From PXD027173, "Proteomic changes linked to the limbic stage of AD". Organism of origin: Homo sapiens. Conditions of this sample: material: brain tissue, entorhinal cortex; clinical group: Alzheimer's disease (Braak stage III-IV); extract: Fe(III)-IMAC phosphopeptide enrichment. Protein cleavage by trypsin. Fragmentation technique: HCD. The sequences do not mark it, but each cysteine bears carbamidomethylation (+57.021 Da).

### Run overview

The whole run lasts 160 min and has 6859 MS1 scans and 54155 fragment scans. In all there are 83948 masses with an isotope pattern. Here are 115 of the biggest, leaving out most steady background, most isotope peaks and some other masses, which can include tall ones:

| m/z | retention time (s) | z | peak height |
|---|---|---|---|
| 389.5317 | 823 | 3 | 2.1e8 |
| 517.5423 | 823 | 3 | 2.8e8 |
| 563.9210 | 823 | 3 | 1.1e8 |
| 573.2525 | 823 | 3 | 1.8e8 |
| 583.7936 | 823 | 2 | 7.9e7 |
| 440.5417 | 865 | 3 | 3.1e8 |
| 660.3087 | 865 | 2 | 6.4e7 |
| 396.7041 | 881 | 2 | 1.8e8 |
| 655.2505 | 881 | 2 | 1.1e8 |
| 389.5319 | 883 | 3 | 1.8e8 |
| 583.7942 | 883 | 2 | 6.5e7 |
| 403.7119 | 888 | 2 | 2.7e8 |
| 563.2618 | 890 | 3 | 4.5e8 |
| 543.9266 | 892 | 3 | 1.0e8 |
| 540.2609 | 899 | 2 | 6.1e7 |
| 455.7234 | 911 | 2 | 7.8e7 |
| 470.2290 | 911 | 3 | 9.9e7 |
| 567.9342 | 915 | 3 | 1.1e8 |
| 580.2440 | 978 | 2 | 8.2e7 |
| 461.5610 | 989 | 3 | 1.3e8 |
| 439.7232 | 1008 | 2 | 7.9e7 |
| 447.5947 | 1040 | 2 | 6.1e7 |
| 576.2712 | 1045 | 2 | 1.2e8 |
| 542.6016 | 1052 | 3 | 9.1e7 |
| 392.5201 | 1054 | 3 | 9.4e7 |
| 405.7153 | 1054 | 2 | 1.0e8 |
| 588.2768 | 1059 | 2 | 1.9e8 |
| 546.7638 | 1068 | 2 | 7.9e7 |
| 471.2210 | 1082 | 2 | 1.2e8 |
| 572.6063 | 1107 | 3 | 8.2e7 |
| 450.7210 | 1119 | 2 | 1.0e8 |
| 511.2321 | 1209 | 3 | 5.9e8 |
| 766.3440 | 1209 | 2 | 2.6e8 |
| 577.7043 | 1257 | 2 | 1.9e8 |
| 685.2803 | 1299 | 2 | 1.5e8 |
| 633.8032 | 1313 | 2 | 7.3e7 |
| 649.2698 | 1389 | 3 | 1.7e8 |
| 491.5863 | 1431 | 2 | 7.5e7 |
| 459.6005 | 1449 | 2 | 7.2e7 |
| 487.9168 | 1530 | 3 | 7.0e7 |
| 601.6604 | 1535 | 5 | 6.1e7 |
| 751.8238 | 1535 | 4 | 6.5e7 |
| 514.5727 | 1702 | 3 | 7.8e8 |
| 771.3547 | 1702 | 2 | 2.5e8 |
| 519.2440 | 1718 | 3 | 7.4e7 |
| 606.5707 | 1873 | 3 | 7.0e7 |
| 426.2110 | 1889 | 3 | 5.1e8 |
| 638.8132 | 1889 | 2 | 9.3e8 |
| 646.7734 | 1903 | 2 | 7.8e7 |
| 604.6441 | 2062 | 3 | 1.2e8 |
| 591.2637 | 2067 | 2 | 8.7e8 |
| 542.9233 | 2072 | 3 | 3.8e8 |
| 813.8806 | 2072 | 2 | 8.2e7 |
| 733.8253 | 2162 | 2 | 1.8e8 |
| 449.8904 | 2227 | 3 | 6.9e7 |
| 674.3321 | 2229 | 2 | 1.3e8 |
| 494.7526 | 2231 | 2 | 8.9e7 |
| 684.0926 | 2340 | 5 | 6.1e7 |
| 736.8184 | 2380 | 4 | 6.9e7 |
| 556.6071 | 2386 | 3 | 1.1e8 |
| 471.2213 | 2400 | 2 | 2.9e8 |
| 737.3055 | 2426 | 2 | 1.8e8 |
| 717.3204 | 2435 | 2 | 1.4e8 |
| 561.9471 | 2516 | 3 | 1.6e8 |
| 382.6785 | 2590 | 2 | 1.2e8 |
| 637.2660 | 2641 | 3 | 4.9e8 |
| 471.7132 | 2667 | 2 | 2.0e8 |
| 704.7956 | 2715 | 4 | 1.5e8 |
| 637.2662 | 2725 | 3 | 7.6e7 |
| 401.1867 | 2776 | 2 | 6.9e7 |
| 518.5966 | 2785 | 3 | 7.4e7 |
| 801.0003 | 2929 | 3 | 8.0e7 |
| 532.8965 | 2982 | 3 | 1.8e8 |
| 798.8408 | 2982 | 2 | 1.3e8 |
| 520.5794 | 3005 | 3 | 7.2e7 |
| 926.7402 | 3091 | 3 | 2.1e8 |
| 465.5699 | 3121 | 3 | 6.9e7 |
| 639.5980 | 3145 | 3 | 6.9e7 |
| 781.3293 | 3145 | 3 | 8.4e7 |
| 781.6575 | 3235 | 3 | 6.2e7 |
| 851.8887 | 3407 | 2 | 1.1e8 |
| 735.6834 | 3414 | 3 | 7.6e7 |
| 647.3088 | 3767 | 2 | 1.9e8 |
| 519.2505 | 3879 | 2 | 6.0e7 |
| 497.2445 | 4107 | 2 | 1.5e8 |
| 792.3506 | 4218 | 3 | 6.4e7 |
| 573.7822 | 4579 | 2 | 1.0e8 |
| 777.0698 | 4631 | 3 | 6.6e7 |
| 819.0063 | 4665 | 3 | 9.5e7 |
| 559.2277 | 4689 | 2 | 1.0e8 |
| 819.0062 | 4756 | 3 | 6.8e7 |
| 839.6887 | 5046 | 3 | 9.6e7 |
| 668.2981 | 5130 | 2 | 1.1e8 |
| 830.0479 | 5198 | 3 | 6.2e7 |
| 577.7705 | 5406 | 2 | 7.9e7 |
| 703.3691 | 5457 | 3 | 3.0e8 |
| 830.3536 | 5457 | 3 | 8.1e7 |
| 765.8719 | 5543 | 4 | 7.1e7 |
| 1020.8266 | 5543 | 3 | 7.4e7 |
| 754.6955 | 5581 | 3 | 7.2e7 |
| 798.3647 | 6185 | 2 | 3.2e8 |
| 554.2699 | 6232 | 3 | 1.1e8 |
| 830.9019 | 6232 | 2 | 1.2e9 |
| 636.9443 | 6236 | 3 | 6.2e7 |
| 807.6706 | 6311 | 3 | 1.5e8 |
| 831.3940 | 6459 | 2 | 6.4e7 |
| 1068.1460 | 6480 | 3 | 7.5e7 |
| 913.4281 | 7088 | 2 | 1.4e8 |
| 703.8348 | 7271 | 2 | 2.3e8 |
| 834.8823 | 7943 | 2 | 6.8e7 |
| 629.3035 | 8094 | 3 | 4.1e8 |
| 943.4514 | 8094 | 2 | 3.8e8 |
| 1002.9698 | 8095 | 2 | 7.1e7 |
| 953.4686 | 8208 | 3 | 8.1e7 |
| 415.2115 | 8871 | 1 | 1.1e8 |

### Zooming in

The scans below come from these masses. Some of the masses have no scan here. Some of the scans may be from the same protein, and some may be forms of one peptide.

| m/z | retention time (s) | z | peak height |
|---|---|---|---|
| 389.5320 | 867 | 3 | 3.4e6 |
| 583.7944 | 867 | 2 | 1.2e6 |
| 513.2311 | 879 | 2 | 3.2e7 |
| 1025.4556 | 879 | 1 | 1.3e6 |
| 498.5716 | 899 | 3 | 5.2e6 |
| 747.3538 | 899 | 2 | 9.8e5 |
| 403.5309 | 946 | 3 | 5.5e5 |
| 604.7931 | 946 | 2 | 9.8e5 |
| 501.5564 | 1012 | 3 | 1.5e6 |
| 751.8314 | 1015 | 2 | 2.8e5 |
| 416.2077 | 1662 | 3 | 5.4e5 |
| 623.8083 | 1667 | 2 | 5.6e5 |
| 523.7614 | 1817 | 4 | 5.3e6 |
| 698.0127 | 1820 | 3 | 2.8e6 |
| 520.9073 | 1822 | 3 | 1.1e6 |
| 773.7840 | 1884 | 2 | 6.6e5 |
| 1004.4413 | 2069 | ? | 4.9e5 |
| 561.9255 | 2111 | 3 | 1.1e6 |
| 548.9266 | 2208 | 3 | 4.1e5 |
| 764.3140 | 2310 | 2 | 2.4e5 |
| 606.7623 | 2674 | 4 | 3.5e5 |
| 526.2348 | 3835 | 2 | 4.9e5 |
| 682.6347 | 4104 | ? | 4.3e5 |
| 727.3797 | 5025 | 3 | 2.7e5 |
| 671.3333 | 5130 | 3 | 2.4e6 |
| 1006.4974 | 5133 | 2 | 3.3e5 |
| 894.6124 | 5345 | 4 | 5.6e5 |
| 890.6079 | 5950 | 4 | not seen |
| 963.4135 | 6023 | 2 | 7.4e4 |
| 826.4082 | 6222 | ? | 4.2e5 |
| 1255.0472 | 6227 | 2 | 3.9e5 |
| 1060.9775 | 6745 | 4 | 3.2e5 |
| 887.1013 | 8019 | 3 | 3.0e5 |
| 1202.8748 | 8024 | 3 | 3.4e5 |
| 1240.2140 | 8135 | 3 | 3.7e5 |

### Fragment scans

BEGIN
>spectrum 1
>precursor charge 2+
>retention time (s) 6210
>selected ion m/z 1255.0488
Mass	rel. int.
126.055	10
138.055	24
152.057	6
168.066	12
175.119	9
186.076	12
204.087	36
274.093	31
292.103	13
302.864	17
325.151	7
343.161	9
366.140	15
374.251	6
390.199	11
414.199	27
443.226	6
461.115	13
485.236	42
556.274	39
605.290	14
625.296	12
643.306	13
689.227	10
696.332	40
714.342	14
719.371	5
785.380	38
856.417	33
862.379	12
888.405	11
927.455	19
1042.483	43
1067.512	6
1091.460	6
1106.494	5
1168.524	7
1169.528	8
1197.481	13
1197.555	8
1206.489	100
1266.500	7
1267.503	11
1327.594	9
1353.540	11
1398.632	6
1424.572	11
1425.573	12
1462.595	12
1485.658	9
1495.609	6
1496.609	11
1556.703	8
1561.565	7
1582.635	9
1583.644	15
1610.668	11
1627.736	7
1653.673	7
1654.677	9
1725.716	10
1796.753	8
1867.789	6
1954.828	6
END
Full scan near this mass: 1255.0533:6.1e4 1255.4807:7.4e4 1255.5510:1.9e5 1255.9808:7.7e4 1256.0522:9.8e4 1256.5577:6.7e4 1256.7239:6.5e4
First choice: (ac)-AASAAAASAAAASAASGS(ph)PGPGEGSAGGEK
Certainty: high, 98%
Protein: Transcription intermediary factor 1-beta (TRIM28, Q13263)
Annotated peaks:
1042.48: y12
485.24: b6
696.33: b9-18
556.27: b7
785.38: b10
856.42: b11
414.20: b5
927.46: b12
1583.64: y18 M+1
605.29: y7
714.34: b9
643.31: b8
1425.57: y16 M+1
625.30: b8-18
1424.57: y16
390.20: y4
1353.54: y15
888.41: y10
1496.61: y17 M+1
1654.68: y19 M+1
343.16: b4
1582.64: y18
1169.53: y14-98 M+1
1168.52: y14-98
1266.50: y14
1653.67: y19
325.15: b4-18
1495.61: y17
1067.51: b14-18
443.23: y5-18

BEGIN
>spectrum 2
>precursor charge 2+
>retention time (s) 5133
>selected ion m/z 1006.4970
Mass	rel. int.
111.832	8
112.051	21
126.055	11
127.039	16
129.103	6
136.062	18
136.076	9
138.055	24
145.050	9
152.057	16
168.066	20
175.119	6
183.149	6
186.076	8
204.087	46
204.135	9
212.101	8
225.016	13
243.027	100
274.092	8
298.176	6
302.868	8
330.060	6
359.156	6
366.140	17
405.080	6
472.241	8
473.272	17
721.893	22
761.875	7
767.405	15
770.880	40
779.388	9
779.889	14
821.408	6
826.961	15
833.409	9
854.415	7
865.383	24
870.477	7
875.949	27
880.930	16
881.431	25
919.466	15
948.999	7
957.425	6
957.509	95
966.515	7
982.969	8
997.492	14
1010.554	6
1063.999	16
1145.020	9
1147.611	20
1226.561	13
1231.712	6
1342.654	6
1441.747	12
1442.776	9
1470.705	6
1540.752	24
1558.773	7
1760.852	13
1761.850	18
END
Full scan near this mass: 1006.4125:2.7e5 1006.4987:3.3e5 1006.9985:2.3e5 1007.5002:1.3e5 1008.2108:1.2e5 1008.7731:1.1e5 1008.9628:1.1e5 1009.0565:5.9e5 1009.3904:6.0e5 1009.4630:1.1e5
First choice: SSSPLPTVQLHPQS(ph)PTAGK
Certainty: high, 99%
Protein: Protocadherin-7 (PCDH7, O60245)
Annotated peaks:
957.51: p-98(2+)
770.88: y14(2+)
875.95: y16(2+)
1540.75: y14
865.38: y8
721.89: y14-98(2+)
1147.61: b11
473.27: y5
826.96: y16-98(2+)
767.41: y8-98
919.47: y17(2+)
997.49: p-18(2+)
1226.56: y11-17
1441.75: b14-98
1442.78: y14-98
204.14: y2
472.24: b5
761.88: y14-18(2+)
870.48: y17-98(2+)
359.16: b4
1010.55: b10
298.18: int(SPL)
1342.65: y12
129.10: y1-18

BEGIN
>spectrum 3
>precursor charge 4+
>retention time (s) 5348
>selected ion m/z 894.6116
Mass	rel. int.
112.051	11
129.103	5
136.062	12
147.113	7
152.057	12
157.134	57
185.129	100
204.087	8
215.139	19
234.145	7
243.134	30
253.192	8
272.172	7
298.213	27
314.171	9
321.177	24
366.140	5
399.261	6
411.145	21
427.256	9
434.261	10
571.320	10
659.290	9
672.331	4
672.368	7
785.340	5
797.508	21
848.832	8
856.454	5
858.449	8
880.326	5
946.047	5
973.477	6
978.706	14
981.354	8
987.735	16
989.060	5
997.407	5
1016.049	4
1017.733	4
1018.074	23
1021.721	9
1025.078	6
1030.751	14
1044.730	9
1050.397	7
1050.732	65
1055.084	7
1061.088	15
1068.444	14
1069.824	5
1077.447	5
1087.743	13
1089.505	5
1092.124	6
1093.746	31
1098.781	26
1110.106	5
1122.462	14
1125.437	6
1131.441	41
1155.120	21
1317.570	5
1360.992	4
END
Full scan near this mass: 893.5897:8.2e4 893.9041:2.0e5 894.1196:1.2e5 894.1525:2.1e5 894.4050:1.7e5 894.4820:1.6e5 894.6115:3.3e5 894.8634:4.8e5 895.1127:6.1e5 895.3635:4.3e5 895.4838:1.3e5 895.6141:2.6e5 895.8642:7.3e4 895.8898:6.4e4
First choice: IALESEGRPEEQM(ox)ES(ph)DNCSGGDDDWTHLSSK
Certainty: low, 45%
Alternatives: IALESEGRPEEQM(ox)ESDNCS(ph)GGDDDWTHLSSK, very low, 35%
Too few site-determining ions to place the modification firmly.
Protein: Sequestosome-1 (SQSTM1, Q13501)
Annotated peaks (top candidate):
185.13: b2
157.13: a2
298.21: b3
321.18: y3
571.32: y5
434.26: y4
659.29: y12(2+)
314.17: int(ALE)
427.26: b4
858.45: y7
672.37: y6
1050.40: y27(3+)
234.15: y2
147.11: y1
973.48: y8
399.26: a4
1317.57: y12
856.45: b8
129.10: y1-18

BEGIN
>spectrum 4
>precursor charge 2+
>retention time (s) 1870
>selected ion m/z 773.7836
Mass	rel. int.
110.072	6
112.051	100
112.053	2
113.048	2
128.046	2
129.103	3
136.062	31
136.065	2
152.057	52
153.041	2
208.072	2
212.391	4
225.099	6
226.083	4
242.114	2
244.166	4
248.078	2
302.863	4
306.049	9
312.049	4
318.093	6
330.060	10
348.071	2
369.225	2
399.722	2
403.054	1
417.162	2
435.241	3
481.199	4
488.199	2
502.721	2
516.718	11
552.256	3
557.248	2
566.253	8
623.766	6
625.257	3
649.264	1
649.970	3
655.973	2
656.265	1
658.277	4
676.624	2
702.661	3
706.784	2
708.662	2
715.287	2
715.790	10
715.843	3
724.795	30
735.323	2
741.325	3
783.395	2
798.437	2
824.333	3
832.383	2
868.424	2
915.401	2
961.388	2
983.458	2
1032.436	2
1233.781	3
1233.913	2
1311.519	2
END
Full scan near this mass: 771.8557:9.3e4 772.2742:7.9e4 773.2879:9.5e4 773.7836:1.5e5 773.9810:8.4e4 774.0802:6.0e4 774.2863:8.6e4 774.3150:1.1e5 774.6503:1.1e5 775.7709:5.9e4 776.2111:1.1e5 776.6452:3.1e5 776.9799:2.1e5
First choice: HSEHAFDHAVDS(ph)D
Certainty: high, 99%
Protein: Ectonucleoside triphosphate diphosphohydrolase 3 (ENTPD3, O75355)
Annotated peaks:
724.80: p-98(2+)
516.72: b9(2+)
566.25: b10(2+)
318.09: y3-98
110.07: immonium H
225.10: b2
623.77: b11(2+)
481.20: b8(2+)
658.28: b12-98(2+)
824.33: b7
625.26: y6-98
1032.44: b9
557.25: b10-18(2+)
417.16: y4-98
488.20: y5-98
961.39: b8
1311.52: y12-98
656.27: y12-98(2+)

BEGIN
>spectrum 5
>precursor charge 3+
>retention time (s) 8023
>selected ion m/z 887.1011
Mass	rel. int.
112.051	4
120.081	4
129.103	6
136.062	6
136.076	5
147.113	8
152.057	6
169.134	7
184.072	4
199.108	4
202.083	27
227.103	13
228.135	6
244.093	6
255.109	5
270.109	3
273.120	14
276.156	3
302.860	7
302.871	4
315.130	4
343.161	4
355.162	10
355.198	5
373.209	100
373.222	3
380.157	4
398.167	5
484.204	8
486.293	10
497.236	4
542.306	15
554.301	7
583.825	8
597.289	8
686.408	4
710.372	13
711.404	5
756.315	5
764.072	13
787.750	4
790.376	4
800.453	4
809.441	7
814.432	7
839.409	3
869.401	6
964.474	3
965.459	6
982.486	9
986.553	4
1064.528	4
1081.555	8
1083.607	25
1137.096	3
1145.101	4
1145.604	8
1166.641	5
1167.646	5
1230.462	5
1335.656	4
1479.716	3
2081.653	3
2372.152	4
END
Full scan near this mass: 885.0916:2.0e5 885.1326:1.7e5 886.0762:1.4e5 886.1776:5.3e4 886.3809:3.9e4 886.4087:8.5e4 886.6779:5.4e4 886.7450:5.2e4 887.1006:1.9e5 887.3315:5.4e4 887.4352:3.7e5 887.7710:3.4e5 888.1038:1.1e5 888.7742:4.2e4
First choice: NSAPEQELLVQDAT(ph)PVSNSLLPEK
Certainty: high, 99%
Protein: Glucose-fructose oxidoreductase domain-containing protein 1 (GFOD1, Q9NXC2)
Annotated peaks:
373.21: y3
202.08: b2
1083.61: y10
542.31: y10(2+)
273.12: b3
227.10: int(PE)
710.37: int(PEQELL)
355.16: int(PEQ)
486.29: y4
982.49: b9
583.83: y11-98(2+)
1081.56: b10
597.29: int(PEQEL)
147.11: y1
1145.60: y21-98(2+) M+1
484.20: int(PEQE)
129.10: y1-18
869.40: b8
228.14: int(VQ)
244.09: int(QD)
965.46: b9-17
255.11: b3-18
1167.65: y11-98 M+1
355.20: y3-18
756.32: b7
1166.64: y11-98
343.16: int(VQD)
199.11: int(PE-28)
184.07: b2-18
986.55: y9
1145.10: y21-98(2+)
686.41: y6
1335.66: y12
1064.53: b10-17
315.13: int(QDA)
800.45: y7
276.16: y2
964.47: b9-18
839.41: y15(2+)

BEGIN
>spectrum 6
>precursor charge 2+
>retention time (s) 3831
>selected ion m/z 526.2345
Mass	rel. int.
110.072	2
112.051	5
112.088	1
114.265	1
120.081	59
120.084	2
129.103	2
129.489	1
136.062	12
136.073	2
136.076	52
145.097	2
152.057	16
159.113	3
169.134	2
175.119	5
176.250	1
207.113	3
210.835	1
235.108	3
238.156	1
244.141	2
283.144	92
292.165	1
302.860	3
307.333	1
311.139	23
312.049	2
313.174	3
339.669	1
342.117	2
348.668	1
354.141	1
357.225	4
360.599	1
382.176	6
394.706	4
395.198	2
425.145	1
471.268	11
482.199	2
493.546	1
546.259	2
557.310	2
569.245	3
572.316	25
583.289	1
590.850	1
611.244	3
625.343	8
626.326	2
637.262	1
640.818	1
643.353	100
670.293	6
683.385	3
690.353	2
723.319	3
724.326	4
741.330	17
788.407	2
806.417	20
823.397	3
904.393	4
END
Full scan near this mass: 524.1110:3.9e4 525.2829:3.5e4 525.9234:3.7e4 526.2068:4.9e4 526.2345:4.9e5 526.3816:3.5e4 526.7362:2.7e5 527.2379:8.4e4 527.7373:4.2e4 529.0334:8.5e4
First choice: FYATNLS(ph)R
Certainty: high, 99%
Protein: Potassium voltage-gated channel subfamily KQT member 2 (KCNQ2, O43526)
Annotated peaks:
643.35: y6-98
283.14: a2
120.08: immonium F
136.08: immonium Y
572.32: y5-98
311.14: b2
806.42: y7-98
741.33: y6
471.27: y4-98
382.18: b3
670.29: y5
175.12: y1
904.39: y7
357.23: y3-98
235.11: int(YA)
723.32: y6-18
207.11: int(YA-28)
569.25: y4
244.14: y2-98
342.12: y2
112.09: immonium R-17

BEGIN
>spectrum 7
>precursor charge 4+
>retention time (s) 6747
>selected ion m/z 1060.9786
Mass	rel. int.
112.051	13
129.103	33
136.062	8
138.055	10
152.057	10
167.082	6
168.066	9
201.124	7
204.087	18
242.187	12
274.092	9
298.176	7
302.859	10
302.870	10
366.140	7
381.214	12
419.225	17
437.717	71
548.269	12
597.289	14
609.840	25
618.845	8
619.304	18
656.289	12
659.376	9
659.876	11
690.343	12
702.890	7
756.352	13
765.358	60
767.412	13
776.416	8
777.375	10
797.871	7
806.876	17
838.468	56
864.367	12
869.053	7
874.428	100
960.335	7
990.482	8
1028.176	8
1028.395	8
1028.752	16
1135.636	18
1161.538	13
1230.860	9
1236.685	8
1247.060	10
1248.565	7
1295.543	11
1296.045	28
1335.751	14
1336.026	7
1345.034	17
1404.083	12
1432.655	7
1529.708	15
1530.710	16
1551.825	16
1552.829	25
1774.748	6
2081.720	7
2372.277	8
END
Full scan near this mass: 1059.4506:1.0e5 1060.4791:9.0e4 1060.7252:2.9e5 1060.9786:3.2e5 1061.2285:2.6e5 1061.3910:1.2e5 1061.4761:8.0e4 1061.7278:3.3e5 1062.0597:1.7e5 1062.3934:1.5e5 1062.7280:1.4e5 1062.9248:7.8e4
First choice: unassigned

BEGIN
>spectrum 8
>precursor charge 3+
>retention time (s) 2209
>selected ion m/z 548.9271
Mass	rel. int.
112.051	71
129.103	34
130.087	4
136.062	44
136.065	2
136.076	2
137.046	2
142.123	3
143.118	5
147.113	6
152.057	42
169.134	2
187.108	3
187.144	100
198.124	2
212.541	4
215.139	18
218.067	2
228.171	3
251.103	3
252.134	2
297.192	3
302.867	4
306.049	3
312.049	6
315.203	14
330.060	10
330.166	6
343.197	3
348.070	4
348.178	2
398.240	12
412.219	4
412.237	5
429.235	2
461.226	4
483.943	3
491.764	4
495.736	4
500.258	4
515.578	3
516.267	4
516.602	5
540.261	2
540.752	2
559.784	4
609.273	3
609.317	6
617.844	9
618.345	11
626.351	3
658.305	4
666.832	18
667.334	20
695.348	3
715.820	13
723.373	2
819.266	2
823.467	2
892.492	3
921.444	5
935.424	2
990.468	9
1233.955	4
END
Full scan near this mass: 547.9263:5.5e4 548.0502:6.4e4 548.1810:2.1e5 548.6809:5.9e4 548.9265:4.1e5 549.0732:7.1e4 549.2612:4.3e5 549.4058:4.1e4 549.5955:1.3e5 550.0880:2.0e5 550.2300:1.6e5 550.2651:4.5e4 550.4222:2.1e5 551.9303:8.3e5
First choice: TLDVKS(ph)PEAKT(ph)PAK
Certainty: high, 99%
Protein: Neurofilament heavy polypeptide (NEFH, P12036)
Annotated peaks:
187.14: a2
129.10: y1-18
667.33: y12-98(2+) M+1
666.83: y12-98(2+)
215.14: b2
315.20: y3
715.82: y12(2+)
398.24: y4-98
990.47: y9-98
147.11: y1
609.32: y11-98(2+)
330.17: b3
516.60: p-98(3+) M+1
921.44: y8
412.24: y8-98(2+)
559.78: y10-98(2+)
495.74: y9-98(2+)
461.23: y8(2+)
516.27: p-98(3+)
658.31: y11(2+)
130.09: y1-17
297.19: y3-18
626.35: b6-98
695.35: y6
228.17: int(VK)
343.20: int(DVK)
429.24: b4
823.47: y8-98
723.37: y13-98(2+)
348.18: y6(2+)

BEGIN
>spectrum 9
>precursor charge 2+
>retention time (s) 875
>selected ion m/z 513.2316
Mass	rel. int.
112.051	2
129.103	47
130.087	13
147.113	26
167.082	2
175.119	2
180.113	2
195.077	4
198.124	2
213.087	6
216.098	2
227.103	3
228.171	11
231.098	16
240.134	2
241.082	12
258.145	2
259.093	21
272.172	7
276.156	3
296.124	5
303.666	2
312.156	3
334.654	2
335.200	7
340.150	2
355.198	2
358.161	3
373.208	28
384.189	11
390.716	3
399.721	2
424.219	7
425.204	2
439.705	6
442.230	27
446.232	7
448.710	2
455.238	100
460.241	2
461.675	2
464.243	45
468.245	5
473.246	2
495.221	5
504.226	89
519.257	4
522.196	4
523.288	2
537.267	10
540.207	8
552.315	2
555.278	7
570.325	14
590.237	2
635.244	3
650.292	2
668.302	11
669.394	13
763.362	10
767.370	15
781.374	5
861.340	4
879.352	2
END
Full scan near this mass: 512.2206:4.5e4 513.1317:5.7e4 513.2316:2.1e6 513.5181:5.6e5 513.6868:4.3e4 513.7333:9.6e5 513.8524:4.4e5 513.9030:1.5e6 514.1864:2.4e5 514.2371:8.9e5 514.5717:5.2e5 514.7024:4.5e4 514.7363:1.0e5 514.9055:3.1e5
First choice: EEVKS(ph)PEK
Certainty: high, 99%
Protein: Neurofilament heavy polypeptide (NEFH, P12036)
Annotated peaks:
504.23: p-18(2+)
129.10: y1-18
464.24: p-98(2+)
373.21: y3
442.23: y4-98
147.11: y1
259.09: b2
231.10: a2
767.37: y6
570.33: y5-98
669.39: y6-98
130.09: y1-17
241.08: b2-18
228.17: int(VK)
668.30: y5
384.19: y6(2+)
540.21: y4
335.20: y6-98(2+)
555.28: b5-98
439.71: y7-18(2+)
781.37: b7-98
468.25: b4-18
522.20: y4-18
861.34: b7-18
276.16: y2
358.16: b3
227.10: int(PE)
635.24: b5-18
355.20: y3-18
448.71: y7(2+)
340.15: b3-18
258.15: y2-18
879.35: b7
399.72: y7-98(2+)
334.65: y5(2+)
650.29: y5-18

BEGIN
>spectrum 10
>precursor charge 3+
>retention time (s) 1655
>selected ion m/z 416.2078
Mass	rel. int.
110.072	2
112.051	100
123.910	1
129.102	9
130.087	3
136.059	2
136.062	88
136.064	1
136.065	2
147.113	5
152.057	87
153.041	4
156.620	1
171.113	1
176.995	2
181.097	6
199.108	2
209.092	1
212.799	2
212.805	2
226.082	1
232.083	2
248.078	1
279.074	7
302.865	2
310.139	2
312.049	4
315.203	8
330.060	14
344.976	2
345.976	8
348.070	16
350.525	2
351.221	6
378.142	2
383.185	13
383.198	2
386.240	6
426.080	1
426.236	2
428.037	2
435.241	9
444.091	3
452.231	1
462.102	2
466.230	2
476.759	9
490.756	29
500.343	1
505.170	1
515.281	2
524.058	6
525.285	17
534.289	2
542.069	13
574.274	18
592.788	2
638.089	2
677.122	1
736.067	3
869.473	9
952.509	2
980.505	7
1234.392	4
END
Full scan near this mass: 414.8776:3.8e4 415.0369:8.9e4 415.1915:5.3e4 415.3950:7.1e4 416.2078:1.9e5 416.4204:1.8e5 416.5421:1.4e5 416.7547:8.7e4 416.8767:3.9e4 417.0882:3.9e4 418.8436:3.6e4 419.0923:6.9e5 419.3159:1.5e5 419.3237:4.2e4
First choice: VPT(ph)PEKEAPAK
Certainty: high, 99%
Protein: Neurofilament heavy polypeptide (NEFH, P12036)
Annotated peaks:
574.27: y10(2+)
525.29: y10-98(2+)
383.19: y10(3+)
869.47: y8
476.76: y9-98(2+)
435.24: y8(2+)
129.10: y1-18
315.20: y3
386.24: y4
147.11: y1
130.09: y1-17
515.28: y5
426.24: y8-18(2+)
952.51: y9-98
378.14: b3

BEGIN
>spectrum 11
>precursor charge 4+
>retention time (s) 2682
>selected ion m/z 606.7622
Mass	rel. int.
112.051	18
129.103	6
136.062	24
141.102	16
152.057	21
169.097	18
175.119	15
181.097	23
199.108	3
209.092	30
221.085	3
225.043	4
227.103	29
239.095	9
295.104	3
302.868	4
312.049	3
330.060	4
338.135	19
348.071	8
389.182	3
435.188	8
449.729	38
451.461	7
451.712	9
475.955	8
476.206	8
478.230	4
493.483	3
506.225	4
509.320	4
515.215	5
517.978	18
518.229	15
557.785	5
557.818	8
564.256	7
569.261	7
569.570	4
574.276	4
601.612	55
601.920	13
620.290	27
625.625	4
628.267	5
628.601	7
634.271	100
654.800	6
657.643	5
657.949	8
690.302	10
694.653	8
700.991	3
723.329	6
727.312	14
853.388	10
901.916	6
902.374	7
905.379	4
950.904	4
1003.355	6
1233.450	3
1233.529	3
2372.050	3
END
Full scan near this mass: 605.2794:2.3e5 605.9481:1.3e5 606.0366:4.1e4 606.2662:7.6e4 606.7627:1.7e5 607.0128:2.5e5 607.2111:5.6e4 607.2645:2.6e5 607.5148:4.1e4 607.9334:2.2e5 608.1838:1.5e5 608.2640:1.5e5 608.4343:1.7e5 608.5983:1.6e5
First choice: EPEPAPPYHS(ph)PEDSREHVDR
Certainty: high, 99%
Protein: Potassium voltage-gated channel subfamily KQT member 2 (KCNQ2, O43526)
Annotated peaks:
634.27: y15(3+)
449.73: y7(2+)
209.09: b2-18
227.10: b2
620.29: y10(2+)
338.14: b3-18
517.98: y17(4+)
169.10: int(PA)
141.10: int(PA-28)
518.23: y17(4+) M+1
175.12: y1
601.92: y14(3+)
690.30: y17(3+)
853.39: y14-98(2+)
435.19: b4-18
657.95: y16(3+)
902.37: y14(2+)
901.92: y15-98(2+)
654.80: y11-98(2+)
723.33: y12-98(2+)
515.22: y12(3+)
506.23: b5-18
569.57: y13(3+)
950.90: y15(2+)
199.11: a2

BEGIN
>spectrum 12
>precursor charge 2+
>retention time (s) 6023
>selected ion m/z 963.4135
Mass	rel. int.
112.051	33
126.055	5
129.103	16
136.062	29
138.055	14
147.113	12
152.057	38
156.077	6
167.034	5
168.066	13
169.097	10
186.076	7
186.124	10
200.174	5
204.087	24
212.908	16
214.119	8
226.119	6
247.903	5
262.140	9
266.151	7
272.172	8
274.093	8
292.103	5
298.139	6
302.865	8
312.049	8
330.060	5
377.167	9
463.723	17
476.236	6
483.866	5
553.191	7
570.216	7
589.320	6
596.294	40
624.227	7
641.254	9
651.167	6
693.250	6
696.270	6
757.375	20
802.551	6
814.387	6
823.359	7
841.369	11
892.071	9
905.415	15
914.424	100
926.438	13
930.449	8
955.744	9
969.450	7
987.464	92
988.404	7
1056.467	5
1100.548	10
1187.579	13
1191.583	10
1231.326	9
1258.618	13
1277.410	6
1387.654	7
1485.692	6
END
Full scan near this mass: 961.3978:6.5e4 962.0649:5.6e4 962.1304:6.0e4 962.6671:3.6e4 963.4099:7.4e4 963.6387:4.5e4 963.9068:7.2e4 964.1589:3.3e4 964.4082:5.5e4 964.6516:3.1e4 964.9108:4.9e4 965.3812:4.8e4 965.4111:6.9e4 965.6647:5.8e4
First choice: QNS(ph)EEASLPGEDIVDDK
Certainty: fairly high, 90%
Protein: Potassium voltage-gated channel subfamily KQT member 2 (KCNQ2, O43526)
Annotated peaks:
914.42: p-98(2+)
987.46: y9
129.10: y1-18
1187.58: y11
1258.62: y12
147.11: y1
841.37: b8-98
1100.55: y10
262.14: y2
641.25: b6-98
377.17: y3
969.45: y9-18
570.22: b5-98
1387.65: y13
589.32: y5
476.24: y4
651.17: b5-17

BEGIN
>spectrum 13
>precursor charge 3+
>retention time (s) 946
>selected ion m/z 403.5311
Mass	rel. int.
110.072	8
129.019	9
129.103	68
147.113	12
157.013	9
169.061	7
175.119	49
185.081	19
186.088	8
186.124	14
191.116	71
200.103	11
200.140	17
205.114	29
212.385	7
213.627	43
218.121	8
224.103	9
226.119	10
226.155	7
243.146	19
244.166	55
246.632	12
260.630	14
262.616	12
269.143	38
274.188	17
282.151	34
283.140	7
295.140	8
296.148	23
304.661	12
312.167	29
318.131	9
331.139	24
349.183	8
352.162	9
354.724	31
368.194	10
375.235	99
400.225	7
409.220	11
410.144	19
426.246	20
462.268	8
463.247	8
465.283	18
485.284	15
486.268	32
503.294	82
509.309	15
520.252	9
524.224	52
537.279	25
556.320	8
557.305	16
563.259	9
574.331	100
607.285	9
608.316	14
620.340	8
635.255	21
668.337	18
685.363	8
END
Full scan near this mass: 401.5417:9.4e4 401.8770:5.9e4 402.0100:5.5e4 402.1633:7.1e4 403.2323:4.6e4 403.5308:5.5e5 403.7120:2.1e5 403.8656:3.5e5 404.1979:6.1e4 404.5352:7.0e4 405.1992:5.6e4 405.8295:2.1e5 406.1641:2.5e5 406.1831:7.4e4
First choice: GKGS(ph)PQAQTVR
Certainty: high, 99%
Protein: Potassium voltage-gated channel subfamily KQT member 2 (KCNQ2, O43526)
Annotated peaks:
574.33: y5
375.24: y3
503.29: y4
175.12: y1
269.14: b6-98(2+)
486.27: y4-17
312.17: b4-98
205.11: b5-98(2+)
537.28: b6-98
635.26: b6
243.15: b3
410.14: b4
274.19: y2
557.31: y5-17
485.28: y4-18
186.12: b2
608.32: b7-98
304.66: b7-98(2+)
200.10: int(QA)
409.22: b5-98
226.12: b3-17
318.13: b6(2+)
685.36: y6-17
556.32: y5-18
463.25: y9-98(2+)
400.23: y7(2+)

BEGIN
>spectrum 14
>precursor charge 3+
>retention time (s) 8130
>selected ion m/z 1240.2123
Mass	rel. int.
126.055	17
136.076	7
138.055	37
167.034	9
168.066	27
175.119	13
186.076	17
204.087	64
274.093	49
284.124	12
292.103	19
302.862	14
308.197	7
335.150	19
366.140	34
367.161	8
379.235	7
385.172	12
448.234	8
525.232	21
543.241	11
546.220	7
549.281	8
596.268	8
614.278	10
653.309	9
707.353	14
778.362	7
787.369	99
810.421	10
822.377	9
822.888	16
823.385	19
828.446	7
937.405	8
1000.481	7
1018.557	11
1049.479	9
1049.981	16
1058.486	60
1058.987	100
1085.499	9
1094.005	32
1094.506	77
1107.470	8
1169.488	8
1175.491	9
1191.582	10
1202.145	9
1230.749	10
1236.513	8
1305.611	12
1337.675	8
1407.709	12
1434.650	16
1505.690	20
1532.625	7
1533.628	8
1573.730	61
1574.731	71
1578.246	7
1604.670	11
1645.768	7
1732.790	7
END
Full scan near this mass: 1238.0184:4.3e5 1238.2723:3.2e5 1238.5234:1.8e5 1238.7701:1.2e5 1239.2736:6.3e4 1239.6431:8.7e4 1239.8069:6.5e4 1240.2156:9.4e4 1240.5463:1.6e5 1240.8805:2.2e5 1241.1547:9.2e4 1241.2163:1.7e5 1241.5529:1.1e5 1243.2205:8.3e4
First choice: LAS(ph)PSGSTSS(ph)GLEVVAPEGTSAPGGGPGTLDDSATICR
Certainty: very low, 10%
Alternatives: LAS(ph)PSGS(ph)TSSGLEVVAPEGTSAPGGGPGTLDDSATICR, very low, 10%; LAS(ph)PSGSTS(ph)SGLEVVAPEGTSAPGGGPGTLDDSATICR, very low, 10%; LAS(ph)PS(ph)GSTSSGLEVVAPEGTSAPGGGPGTLDDSATICR, very low, 10%
Too few site-determining ions to place the modification firmly.
Protein: Transcription intermediary factor 1-beta (TRIM28, Q13263), if the peptide is right
Annotated peaks (top candidate):
1058.99: y22(2+) M+1
787.37: y16(2+)
1094.51: y23(2+) M+1
1574.73: y16 M+1
1573.73: y16
1058.49: y22(2+)
1094.01: y23(2+)
1505.69: b16-98
335.15: y2
823.39: y17(2+) M+1
1434.65: b15-98
822.89: y17(2+)
1049.98: y22-17(2+)
707.35: y6
175.12: y1
1305.61: y12
385.17: int(PEGT)
284.12: int(PEG)
543.24: int(PEGTSA)
822.38: y7
1049.48: y22-18(2+)
1085.50: y23-17(2+)
653.31: y12(2+)
1107.47: b12-98
448.23: y3
596.27: y11-17(2+)
1236.51: b13-98
937.41: y8
1533.63: b15 M+1
549.28: y4
778.36: y16-18(2+)
1532.63: b15

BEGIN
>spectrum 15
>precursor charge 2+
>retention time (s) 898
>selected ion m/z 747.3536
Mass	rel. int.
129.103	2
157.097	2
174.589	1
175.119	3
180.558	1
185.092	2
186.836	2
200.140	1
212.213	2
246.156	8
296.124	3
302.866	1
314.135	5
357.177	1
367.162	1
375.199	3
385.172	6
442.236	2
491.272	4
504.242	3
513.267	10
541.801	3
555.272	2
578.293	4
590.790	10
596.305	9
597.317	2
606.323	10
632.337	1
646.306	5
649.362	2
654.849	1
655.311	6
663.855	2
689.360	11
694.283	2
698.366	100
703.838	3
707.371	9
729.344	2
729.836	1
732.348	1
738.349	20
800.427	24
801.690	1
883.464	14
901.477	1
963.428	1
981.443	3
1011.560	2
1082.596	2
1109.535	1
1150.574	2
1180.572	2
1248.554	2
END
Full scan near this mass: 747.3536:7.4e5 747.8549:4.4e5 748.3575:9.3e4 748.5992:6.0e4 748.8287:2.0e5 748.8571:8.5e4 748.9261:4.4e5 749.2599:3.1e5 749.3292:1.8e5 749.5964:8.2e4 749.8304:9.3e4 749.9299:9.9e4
First choice: SPEAKT(ph)PAKEEAR
Certainty: high, 99%
Protein: Neurofilament heavy polypeptide (NEFH, P12036)
Annotated peaks:
698.37: p-98(2+)
800.43: y7
738.35: p-18(2+)
883.46: y8-98
606.32: y11-98(2+)
513.27: b5
590.79: y10(2+)
596.31: b6-98
246.16: y2
655.31: y11(2+)
385.17: b4
314.14: b3
646.31: y11-18(2+)
296.12: b3-18
981.44: y8
504.24: y4
703.84: y12(2+)
175.12: y1
541.80: y10-98(2+)
375.20: y3
185.09: b2
442.24: y8-98(2+)
1248.55: b11
694.28: b6
555.27: y9(2+)
1011.56: y9-98
1180.57: y10
1082.60: y10-98
157.10: a2
1150.57: b11-98
654.85: y12-98(2+)
1109.54: y9
632.34: y5
963.43: y8-18
367.16: b4-18
200.14: int(AK)
357.18: a4

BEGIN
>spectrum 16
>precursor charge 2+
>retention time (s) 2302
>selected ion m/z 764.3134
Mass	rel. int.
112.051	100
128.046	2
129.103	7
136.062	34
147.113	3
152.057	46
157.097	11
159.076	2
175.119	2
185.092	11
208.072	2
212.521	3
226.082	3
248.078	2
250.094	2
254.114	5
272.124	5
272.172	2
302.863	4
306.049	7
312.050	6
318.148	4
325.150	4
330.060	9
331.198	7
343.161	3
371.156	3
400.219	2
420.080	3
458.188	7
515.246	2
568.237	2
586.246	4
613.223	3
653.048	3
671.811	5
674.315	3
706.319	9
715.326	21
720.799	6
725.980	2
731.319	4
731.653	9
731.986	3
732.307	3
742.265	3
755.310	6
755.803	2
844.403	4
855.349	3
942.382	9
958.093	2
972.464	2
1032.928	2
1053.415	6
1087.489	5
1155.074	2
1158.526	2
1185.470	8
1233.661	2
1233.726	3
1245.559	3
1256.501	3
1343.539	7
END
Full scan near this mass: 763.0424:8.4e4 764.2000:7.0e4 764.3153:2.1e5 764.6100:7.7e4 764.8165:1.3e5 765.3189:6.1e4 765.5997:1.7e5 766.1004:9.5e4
First choice: SPSADQSLEDS(ph)PSK
Certainty: high, 98%
Protein: Potassium voltage-gated channel subfamily KQT member 2 (KCNQ2, O43526)
Annotated peaks:
715.33: p-98(2+)
157.10: a2
185.09: b2
942.38: y8
1185.47: y10
331.20: y3
458.19: b5
1343.54: y12
129.10: y1-18
755.31: p-18(2+)
1053.42: y9-17
720.80: y13(2+)
254.11: b3-18
671.81: y13-98(2+)
272.12: b3
1087.49: y10-98
586.25: b6
325.15: b4-18
844.40: y8-98
1245.56: y12-98
1256.50: y11
147.11: y1
371.16: int(PSAD)
855.35: y7
343.16: b4
613.22: y5
742.27: y6
755.80: p-17(2+)
400.22: y4-98
1158.53: y11-98
515.25: y5-98
972.46: y9-98
568.24: b6-18

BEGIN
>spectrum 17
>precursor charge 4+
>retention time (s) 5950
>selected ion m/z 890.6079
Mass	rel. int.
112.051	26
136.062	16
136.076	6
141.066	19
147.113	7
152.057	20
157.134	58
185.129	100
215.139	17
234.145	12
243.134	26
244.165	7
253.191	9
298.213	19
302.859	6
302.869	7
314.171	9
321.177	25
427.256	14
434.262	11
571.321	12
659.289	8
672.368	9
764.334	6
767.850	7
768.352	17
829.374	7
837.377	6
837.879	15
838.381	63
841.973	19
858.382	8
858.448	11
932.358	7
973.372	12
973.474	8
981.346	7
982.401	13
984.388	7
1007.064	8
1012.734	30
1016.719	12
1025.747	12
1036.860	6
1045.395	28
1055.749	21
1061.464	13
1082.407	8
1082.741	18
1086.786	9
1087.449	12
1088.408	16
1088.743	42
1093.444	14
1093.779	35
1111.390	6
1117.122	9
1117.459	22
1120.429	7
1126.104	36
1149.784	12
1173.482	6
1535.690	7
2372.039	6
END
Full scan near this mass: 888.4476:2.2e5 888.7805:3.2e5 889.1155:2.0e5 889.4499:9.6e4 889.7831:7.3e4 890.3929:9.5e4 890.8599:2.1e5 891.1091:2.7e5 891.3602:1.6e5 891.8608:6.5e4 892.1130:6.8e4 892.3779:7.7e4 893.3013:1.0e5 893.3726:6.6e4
First choice: IALESEGRPEEQMES(ph)DNCSGGDDDWTHLSSK
Certainty: very low, 35%
Alternatives: IALESEGRPEEQMESDNCS(ph)GGDDDWTHLSSK, very low, 35%; IALES(ph)EGRPEEQMESDNCSGGDDDWTHLSSK, very low, 15%
Too few site-determining ions to place the modification firmly.
Protein: Sequestosome-1 (SQSTM1, Q13501)
Annotated peaks (top candidate):
185.13: b2
157.13: a2
321.18: y3
298.21: b3
427.26: b4
571.32: y5
234.15: y2
434.26: y4
858.45: y7
314.17: int(ALE)
672.37: y6
973.47: y8
659.29: y12(2+)
147.11: y1
1036.86: y18-17(2+)

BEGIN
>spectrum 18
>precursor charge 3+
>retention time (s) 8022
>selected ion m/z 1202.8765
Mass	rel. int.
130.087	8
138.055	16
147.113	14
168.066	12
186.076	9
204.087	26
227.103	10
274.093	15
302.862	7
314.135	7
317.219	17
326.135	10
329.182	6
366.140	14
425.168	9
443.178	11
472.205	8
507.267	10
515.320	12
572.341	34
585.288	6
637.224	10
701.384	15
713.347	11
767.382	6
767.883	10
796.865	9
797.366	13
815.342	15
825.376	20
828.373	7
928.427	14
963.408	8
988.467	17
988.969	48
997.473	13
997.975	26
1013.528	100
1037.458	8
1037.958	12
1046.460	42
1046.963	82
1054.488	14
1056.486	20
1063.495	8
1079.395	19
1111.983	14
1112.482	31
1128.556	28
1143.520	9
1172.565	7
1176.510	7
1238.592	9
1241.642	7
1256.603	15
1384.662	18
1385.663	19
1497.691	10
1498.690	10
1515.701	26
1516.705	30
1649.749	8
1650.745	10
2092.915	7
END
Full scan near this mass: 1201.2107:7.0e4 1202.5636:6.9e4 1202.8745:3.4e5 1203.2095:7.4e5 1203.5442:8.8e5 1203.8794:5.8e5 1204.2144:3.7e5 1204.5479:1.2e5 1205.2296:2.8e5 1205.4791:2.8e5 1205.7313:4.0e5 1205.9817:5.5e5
First choice: EVDPSTGELQSLQMPESEGPSS(ph)LDPSQEGPTGLK
Certainty: low, 50%
Alternatives: EVDPSTGELQSLQMPESEGPS(ph)SLDPSQEGPTGLK, low, 50%
Too few site-determining ions to place the modification firmly.
Protein: Sequestosome-1 (SQSTM1, Q13501)
Annotated peaks (top candidate):
1013.53: y10
1046.96: y20(2+) M+1
1046.46: y20(2+)
572.34: y6
1112.48: y21(2+) M+1
1516.71: b14 M+1
1128.56: y11
1515.70: b14
997.98: y20-98(2+) M+1
825.38: y16(2+)
1056.49: b10
1385.66: b13 M+1
1384.66: b13
317.22: y3
701.38: y7
815.34: b8
1256.60: b12
928.43: b9
147.11: y1
1111.98: y21(2+)
797.37: y15(2+) M+1
997.47: y20-98(2+)
515.32: y5
1037.96: y20-18(2+) M+1
443.18: int(PESE)
507.27: y10(2+)
1498.69: b14-18 M+1
227.10: int(PE)
1497.69: b14-18
326.14: b3-18
1650.75: y16 M+1
796.87: y15(2+)
1238.59: b12-18
1143.52: b11
1649.75: y16
472.21: int(PSTGE)
130.09: y1-17
1037.46: y20-18(2+)
314.14: int(PES)
1241.64: y12
329.18: int(LQS)
585.29: int(PSTGEL)

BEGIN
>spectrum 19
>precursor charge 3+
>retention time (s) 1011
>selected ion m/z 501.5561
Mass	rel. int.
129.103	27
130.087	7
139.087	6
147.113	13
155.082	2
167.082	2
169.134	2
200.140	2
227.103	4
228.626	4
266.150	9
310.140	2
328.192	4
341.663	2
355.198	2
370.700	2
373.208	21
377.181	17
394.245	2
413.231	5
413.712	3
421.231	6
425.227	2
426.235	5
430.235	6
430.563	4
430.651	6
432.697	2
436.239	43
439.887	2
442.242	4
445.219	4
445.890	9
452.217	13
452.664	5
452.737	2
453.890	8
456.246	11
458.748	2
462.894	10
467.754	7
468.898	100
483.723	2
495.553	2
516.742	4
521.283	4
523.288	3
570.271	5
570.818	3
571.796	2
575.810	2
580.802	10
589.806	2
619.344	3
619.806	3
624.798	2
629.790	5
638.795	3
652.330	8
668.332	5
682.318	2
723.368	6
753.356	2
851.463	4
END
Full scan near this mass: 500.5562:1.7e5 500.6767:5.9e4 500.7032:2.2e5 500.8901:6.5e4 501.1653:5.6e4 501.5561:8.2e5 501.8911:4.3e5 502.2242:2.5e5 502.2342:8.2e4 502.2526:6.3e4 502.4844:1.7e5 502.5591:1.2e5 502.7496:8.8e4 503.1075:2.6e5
First choice: S(ph)PVKEEAKT(ph)PEK
Certainty: high, 99%
Protein: Neurofilament heavy polypeptide (NEFH, P12036)
Annotated peaks:
468.90: p-98(3+)
129.10: y1-18
373.21: y3
377.18: y6(2+)
147.11: y1
456.25: y4-98
266.15: b3-98
445.89: y11(3+)
652.33: b6-98
130.09: y1-17
723.37: b7-98
426.24: b8-98(2+)
570.27: y9(2+)
668.33: y11(2+)
629.79: b11-98(2+)
516.74: b9-98(2+)
328.19: y6-98(2+)
851.46: b8-98
228.63: y4-98(2+)
521.28: y9-98(2+)
227.10: int(PE)
523.29: b5-98
619.81: y10(2+)
570.82: y10-98(2+)
619.34: y11-98(2+)
167.08: b2-98
753.36: y6
495.55: p-18(3+)
341.66: y5(2+)
200.14: int(AK)
432.70: y7-18(2+)
355.20: y3-18
682.32: y5
394.25: b4-98

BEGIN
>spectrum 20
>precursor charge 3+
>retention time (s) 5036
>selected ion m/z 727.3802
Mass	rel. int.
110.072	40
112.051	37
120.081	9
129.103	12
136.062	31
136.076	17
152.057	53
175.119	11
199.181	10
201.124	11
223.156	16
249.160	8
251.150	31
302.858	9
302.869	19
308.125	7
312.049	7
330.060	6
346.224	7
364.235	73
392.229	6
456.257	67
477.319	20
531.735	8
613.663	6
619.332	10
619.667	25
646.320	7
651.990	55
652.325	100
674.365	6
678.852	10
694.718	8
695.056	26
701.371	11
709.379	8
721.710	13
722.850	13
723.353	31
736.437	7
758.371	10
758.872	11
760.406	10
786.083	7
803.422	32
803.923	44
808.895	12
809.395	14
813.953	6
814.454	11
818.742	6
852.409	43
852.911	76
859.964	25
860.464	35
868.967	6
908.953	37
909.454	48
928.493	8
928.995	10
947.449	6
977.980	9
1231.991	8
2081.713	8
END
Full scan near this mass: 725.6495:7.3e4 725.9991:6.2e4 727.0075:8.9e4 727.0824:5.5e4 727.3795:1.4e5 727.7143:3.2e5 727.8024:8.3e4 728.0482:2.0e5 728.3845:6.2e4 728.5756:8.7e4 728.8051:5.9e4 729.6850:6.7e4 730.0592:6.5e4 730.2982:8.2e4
First choice: LIHLSTAPEASLPARS(ph)PPSR
Certainty: fairly high, 90%
Protein: Adhesion G protein-coupled receptor B1 (ADGRB1, O14514)
Annotated peaks:
652.33: y18(3+) M+1
852.91: y16(2+) M+1
364.24: b3
456.26: y4
651.99: y18(3+)
909.45: y17(2+) M+1
803.92: y16-98(2+) M+1
852.41: y16(2+)
110.07: immonium H
908.95: y17(2+)
860.46: y17-98(2+) M+1
803.42: y16-98(2+)
859.96: y17-98(2+)
477.32: b4
809.40: y15(2+) M+1
722.85: y13(2+)
721.71: p-17(3+)
808.90: y15(2+)
814.45: b16-98(2+) M+1
758.87: y14(2+) M+1
175.12: y1
758.37: y14(2+)
929.00: y18-98(2+) M+1
199.18: a2
709.38: y14-98(2+)
928.49: y18-98(2+)
694.72: p-98(3+)
346.22: b3-18
736.44: b7
813.95: b16-98(2+)
947.45: y8

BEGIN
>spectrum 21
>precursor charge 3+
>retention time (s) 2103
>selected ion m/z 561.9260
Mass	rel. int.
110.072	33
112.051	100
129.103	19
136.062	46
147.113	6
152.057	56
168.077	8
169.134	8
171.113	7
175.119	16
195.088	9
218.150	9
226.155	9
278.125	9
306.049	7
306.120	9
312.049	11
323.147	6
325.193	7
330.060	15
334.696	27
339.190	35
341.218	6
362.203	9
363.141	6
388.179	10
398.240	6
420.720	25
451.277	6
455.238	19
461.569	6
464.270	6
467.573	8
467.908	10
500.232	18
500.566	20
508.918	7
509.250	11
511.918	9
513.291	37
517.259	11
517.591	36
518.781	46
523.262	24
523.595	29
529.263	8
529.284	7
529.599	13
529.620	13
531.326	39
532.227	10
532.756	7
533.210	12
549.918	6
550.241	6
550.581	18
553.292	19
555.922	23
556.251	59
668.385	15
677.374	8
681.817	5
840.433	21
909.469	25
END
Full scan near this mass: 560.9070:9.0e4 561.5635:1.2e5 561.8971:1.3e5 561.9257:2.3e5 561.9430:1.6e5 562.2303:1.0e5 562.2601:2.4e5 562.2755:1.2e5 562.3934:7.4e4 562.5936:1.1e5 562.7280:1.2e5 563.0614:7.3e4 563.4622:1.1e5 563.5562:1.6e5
First choice: QGHGTS(ph)PVGDHGSLVR
Certainty: fairly high, 90%
Protein: Potassium voltage-gated channel subfamily KQT member 2 (KCNQ2, O43526)
Annotated peaks:
556.25: p-17(3+)
518.78: y10(2+)
531.33: y5
110.07: immonium H
334.70: y6(2+)
420.72: y8(2+)
555.92: p-18(3+)
840.43: y8
500.57: y14(3+) M+1
553.29: y11-98(2+)
500.23: y14(3+)
175.12: y1
668.39: y6
529.60: p-98(3+) M+1
306.12: b3-17
529.26: p-98(3+)
168.08: b2-18
363.14: b4-17
323.15: b3
550.24: b6-98

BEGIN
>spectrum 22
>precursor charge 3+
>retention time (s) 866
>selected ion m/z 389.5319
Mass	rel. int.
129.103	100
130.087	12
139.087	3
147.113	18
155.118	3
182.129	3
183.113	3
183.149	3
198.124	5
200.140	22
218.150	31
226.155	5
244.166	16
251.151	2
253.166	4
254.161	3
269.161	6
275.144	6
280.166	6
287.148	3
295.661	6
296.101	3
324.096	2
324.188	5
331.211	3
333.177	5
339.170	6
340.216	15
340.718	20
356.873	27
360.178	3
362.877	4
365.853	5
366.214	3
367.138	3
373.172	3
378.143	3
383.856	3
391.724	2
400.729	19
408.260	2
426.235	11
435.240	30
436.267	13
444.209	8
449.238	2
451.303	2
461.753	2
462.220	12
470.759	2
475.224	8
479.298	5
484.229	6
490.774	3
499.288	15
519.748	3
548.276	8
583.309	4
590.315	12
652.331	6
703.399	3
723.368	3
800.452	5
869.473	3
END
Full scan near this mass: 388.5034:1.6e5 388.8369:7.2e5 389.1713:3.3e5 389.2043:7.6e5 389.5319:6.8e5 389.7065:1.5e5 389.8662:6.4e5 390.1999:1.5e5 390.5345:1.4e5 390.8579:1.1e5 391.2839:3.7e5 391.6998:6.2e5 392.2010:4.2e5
First choice: AKS(ph)PLKEDAK
Certainty: high, 99%
Protein: Neurofilament heavy polypeptide (NEFH, P12036)
Annotated peaks:
129.10: y1-18
218.15: y2
435.24: y8-98(2+)
356.87: p-98(3+)
200.14: b2
400.73: y7(2+)
147.11: y1
499.29: y9-98(2+)
462.22: y4
130.09: y1-17
590.32: y5
426.24: b8-98(2+)
444.21: y4-18
548.28: y9(2+)
475.22: b8(2+)
269.16: b3-98
295.66: y5(2+)
484.23: y8(2+)
479.30: b5-98
333.18: y3
800.45: y7
365.85: y9(3+)
583.31: int(PLKED)
182.13: b2-18
869.47: y8-98
703.40: y6
373.17: int(KED)
183.11: b2-17
383.86: p-17(3+)
366.21: b4-98
367.14: b3
378.14: int(S(ph)PL)
287.15: y5-17(2+)
296.10: int(KS(ph))
391.72: y7-18(2+)
461.75: b9-98(2+)

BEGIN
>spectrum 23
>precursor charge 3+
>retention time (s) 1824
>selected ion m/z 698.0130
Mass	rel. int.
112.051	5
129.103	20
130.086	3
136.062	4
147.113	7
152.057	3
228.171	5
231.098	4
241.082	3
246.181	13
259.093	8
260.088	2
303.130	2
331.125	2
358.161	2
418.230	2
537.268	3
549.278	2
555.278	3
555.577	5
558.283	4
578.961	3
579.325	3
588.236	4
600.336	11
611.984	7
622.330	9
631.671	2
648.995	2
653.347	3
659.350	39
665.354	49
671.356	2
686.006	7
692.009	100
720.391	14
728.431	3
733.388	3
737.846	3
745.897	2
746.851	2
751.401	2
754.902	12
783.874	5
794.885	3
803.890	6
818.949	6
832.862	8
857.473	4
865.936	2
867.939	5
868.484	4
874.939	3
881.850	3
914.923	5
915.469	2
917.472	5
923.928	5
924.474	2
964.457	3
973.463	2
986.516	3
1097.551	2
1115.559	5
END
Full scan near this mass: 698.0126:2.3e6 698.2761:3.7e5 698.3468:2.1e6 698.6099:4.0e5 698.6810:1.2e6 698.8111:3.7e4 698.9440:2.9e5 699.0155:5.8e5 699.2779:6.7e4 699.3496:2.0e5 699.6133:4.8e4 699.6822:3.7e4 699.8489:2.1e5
First choice: EEVKS(ph)PVKEEEKPQEVK
Certainty: high, 99%
Protein: Neurofilament heavy polypeptide (NEFH, P12036)
Annotated peaks:
692.01: p-18(3+)
665.35: p-98(3+)
129.10: y1-18
720.39: y12(2+)
246.18: y2
754.90: y13-98(2+)
600.34: y5
622.33: y10(2+)
259.09: b2
611.98: y15(3+)
147.11: y1
818.95: y14-98(2+)
803.89: y13(2+)
914.92: b15-18(2+)
923.93: b15(2+)
867.94: y14(2+)
1115.56: y9
228.17: y2-18
917.47: y15(2+)
868.48: y15-98(2+)
231.10: a2
558.28: y9(2+)
857.47: y7
555.28: b5-98
964.46: b16-18(2+)
874.94: b15-98(2+)
728.43: y6
986.52: y8
241.08: b2-18
130.09: y1-17
578.96: y14(3+)
794.89: y13-18(2+)
737.85: b12-18(2+)
924.47: b16-98(2+)
973.46: b16(2+)
358.16: b3
549.28: y9-18(2+)
746.85: b12(2+)
1097.55: y9-18
751.40: b7-98

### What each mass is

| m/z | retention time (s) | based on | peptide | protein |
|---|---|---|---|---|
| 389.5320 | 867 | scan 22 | AKS(ph)PLKEDAK | NEFH |
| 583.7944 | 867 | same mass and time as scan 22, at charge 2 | AKS(ph)PLKEDAK | NEFH |
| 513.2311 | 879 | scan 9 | EEVKS(ph)PEK | NEFH |
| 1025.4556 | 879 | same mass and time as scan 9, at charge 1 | EEVKS(ph)PEK | NEFH |
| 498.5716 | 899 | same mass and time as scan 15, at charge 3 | SPEAKT(ph)PAKEEAR | NEFH |
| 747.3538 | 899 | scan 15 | SPEAKT(ph)PAKEEAR | NEFH |
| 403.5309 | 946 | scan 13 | GKGS(ph)PQAQTVR | KCNQ2 |
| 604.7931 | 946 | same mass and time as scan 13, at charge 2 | GKGS(ph)PQAQTVR | KCNQ2 |
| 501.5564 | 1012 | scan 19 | S(ph)PVKEEAKT(ph)PEK | NEFH |
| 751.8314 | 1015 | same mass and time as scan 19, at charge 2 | S(ph)PVKEEAKT(ph)PEK | NEFH |
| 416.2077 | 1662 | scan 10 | VPT(ph)PEKEAPAK | NEFH |
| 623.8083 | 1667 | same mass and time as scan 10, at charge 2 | VPT(ph)PEKEAPAK | NEFH |
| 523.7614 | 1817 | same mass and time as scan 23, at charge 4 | EEVKS(ph)PVKEEEKPQEVK | NEFH |
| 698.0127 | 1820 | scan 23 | EEVKS(ph)PVKEEEKPQEVK | NEFH |
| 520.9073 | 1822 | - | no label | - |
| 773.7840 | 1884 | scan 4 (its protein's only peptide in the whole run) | HSEHAFDHAVDS(ph)D | ENTPD3 (rests on one peptide) |
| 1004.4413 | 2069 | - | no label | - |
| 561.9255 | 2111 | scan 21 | QGHGTS(ph)PVGDHGSLVR | KCNQ2 |
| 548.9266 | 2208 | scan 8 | TLDVKS(ph)PEAKT(ph)PAK | NEFH |
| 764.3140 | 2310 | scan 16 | SPSADQSLEDS(ph)PSK | KCNQ2 |
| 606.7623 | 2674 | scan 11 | EPEPAPPYHS(ph)PEDSREHVDR | KCNQ2 |
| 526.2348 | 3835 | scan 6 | FYATNLS(ph)R | KCNQ2 |
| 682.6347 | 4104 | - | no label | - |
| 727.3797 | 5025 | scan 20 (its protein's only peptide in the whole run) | LIHLSTAPEASLPARS(ph)PPSR | ADGRB1 (rests on one peptide) |
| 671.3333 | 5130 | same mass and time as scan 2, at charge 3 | SSSPLPTVQLHPQS(ph)PTAGK | PCDH7 |
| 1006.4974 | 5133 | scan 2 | SSSPLPTVQLHPQS(ph)PTAGK | PCDH7 |
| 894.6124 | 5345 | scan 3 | IALESEGRPEEQM(ox)ES(ph)DNCSGGDDDWTHLSSK (site uncertain) | SQSTM1 |
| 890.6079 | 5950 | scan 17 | IALESEGRPEEQMES(ph)DNCSGGDDDWTHLSSK (site uncertain) | SQSTM1 |
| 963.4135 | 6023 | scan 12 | QNS(ph)EEASLPGEDIVDDK | KCNQ2 |
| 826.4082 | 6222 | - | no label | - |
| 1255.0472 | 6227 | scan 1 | (ac)-AASAAAASAAAASAASGS(ph)PGPGEGSAGGEK | TRIM28 |
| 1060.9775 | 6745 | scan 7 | no label | - |
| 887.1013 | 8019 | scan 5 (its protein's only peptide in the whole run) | NSAPEQELLVQDAT(ph)PVSNSLLPEK | GFOD1 (rests on one peptide) |
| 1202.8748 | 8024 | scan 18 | EVDPSTGELQSLQMPESEGPSS(ph)LDPSQEGPTGLK (site uncertain) | SQSTM1 |
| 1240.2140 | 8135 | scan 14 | LAS(ph)PSGSTSS(ph)GLEVVAPEGTSAPGGGPGTLDDSATICR (only a guess) | TRIM28, if the peptide is right |

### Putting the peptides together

- Scans 3, 17 and 18: 2 peptides of Sequestosome-1 (SQSTM1, Q13501). These scans cover residues 314-378 of its 440 residues.
- Scans 6, 11, 12, 13, 16 and 21: 6 peptides of Potassium voltage-gated channel subfamily KQT member 2 (KCNQ2, O43526). These scans cover residues 346-353, 454-464, 466-479, 505-521, 663-682 and 726-741 of its 872 residues.
- Scans 8, 9, 10, 15, 19, 22 and 23: 7 peptides of Neurofilament heavy polypeptide (NEFH, P12036). These scans cover residues 724-735, 758-775, 791-808, 818-834 and 903-913 of its 1020 residues.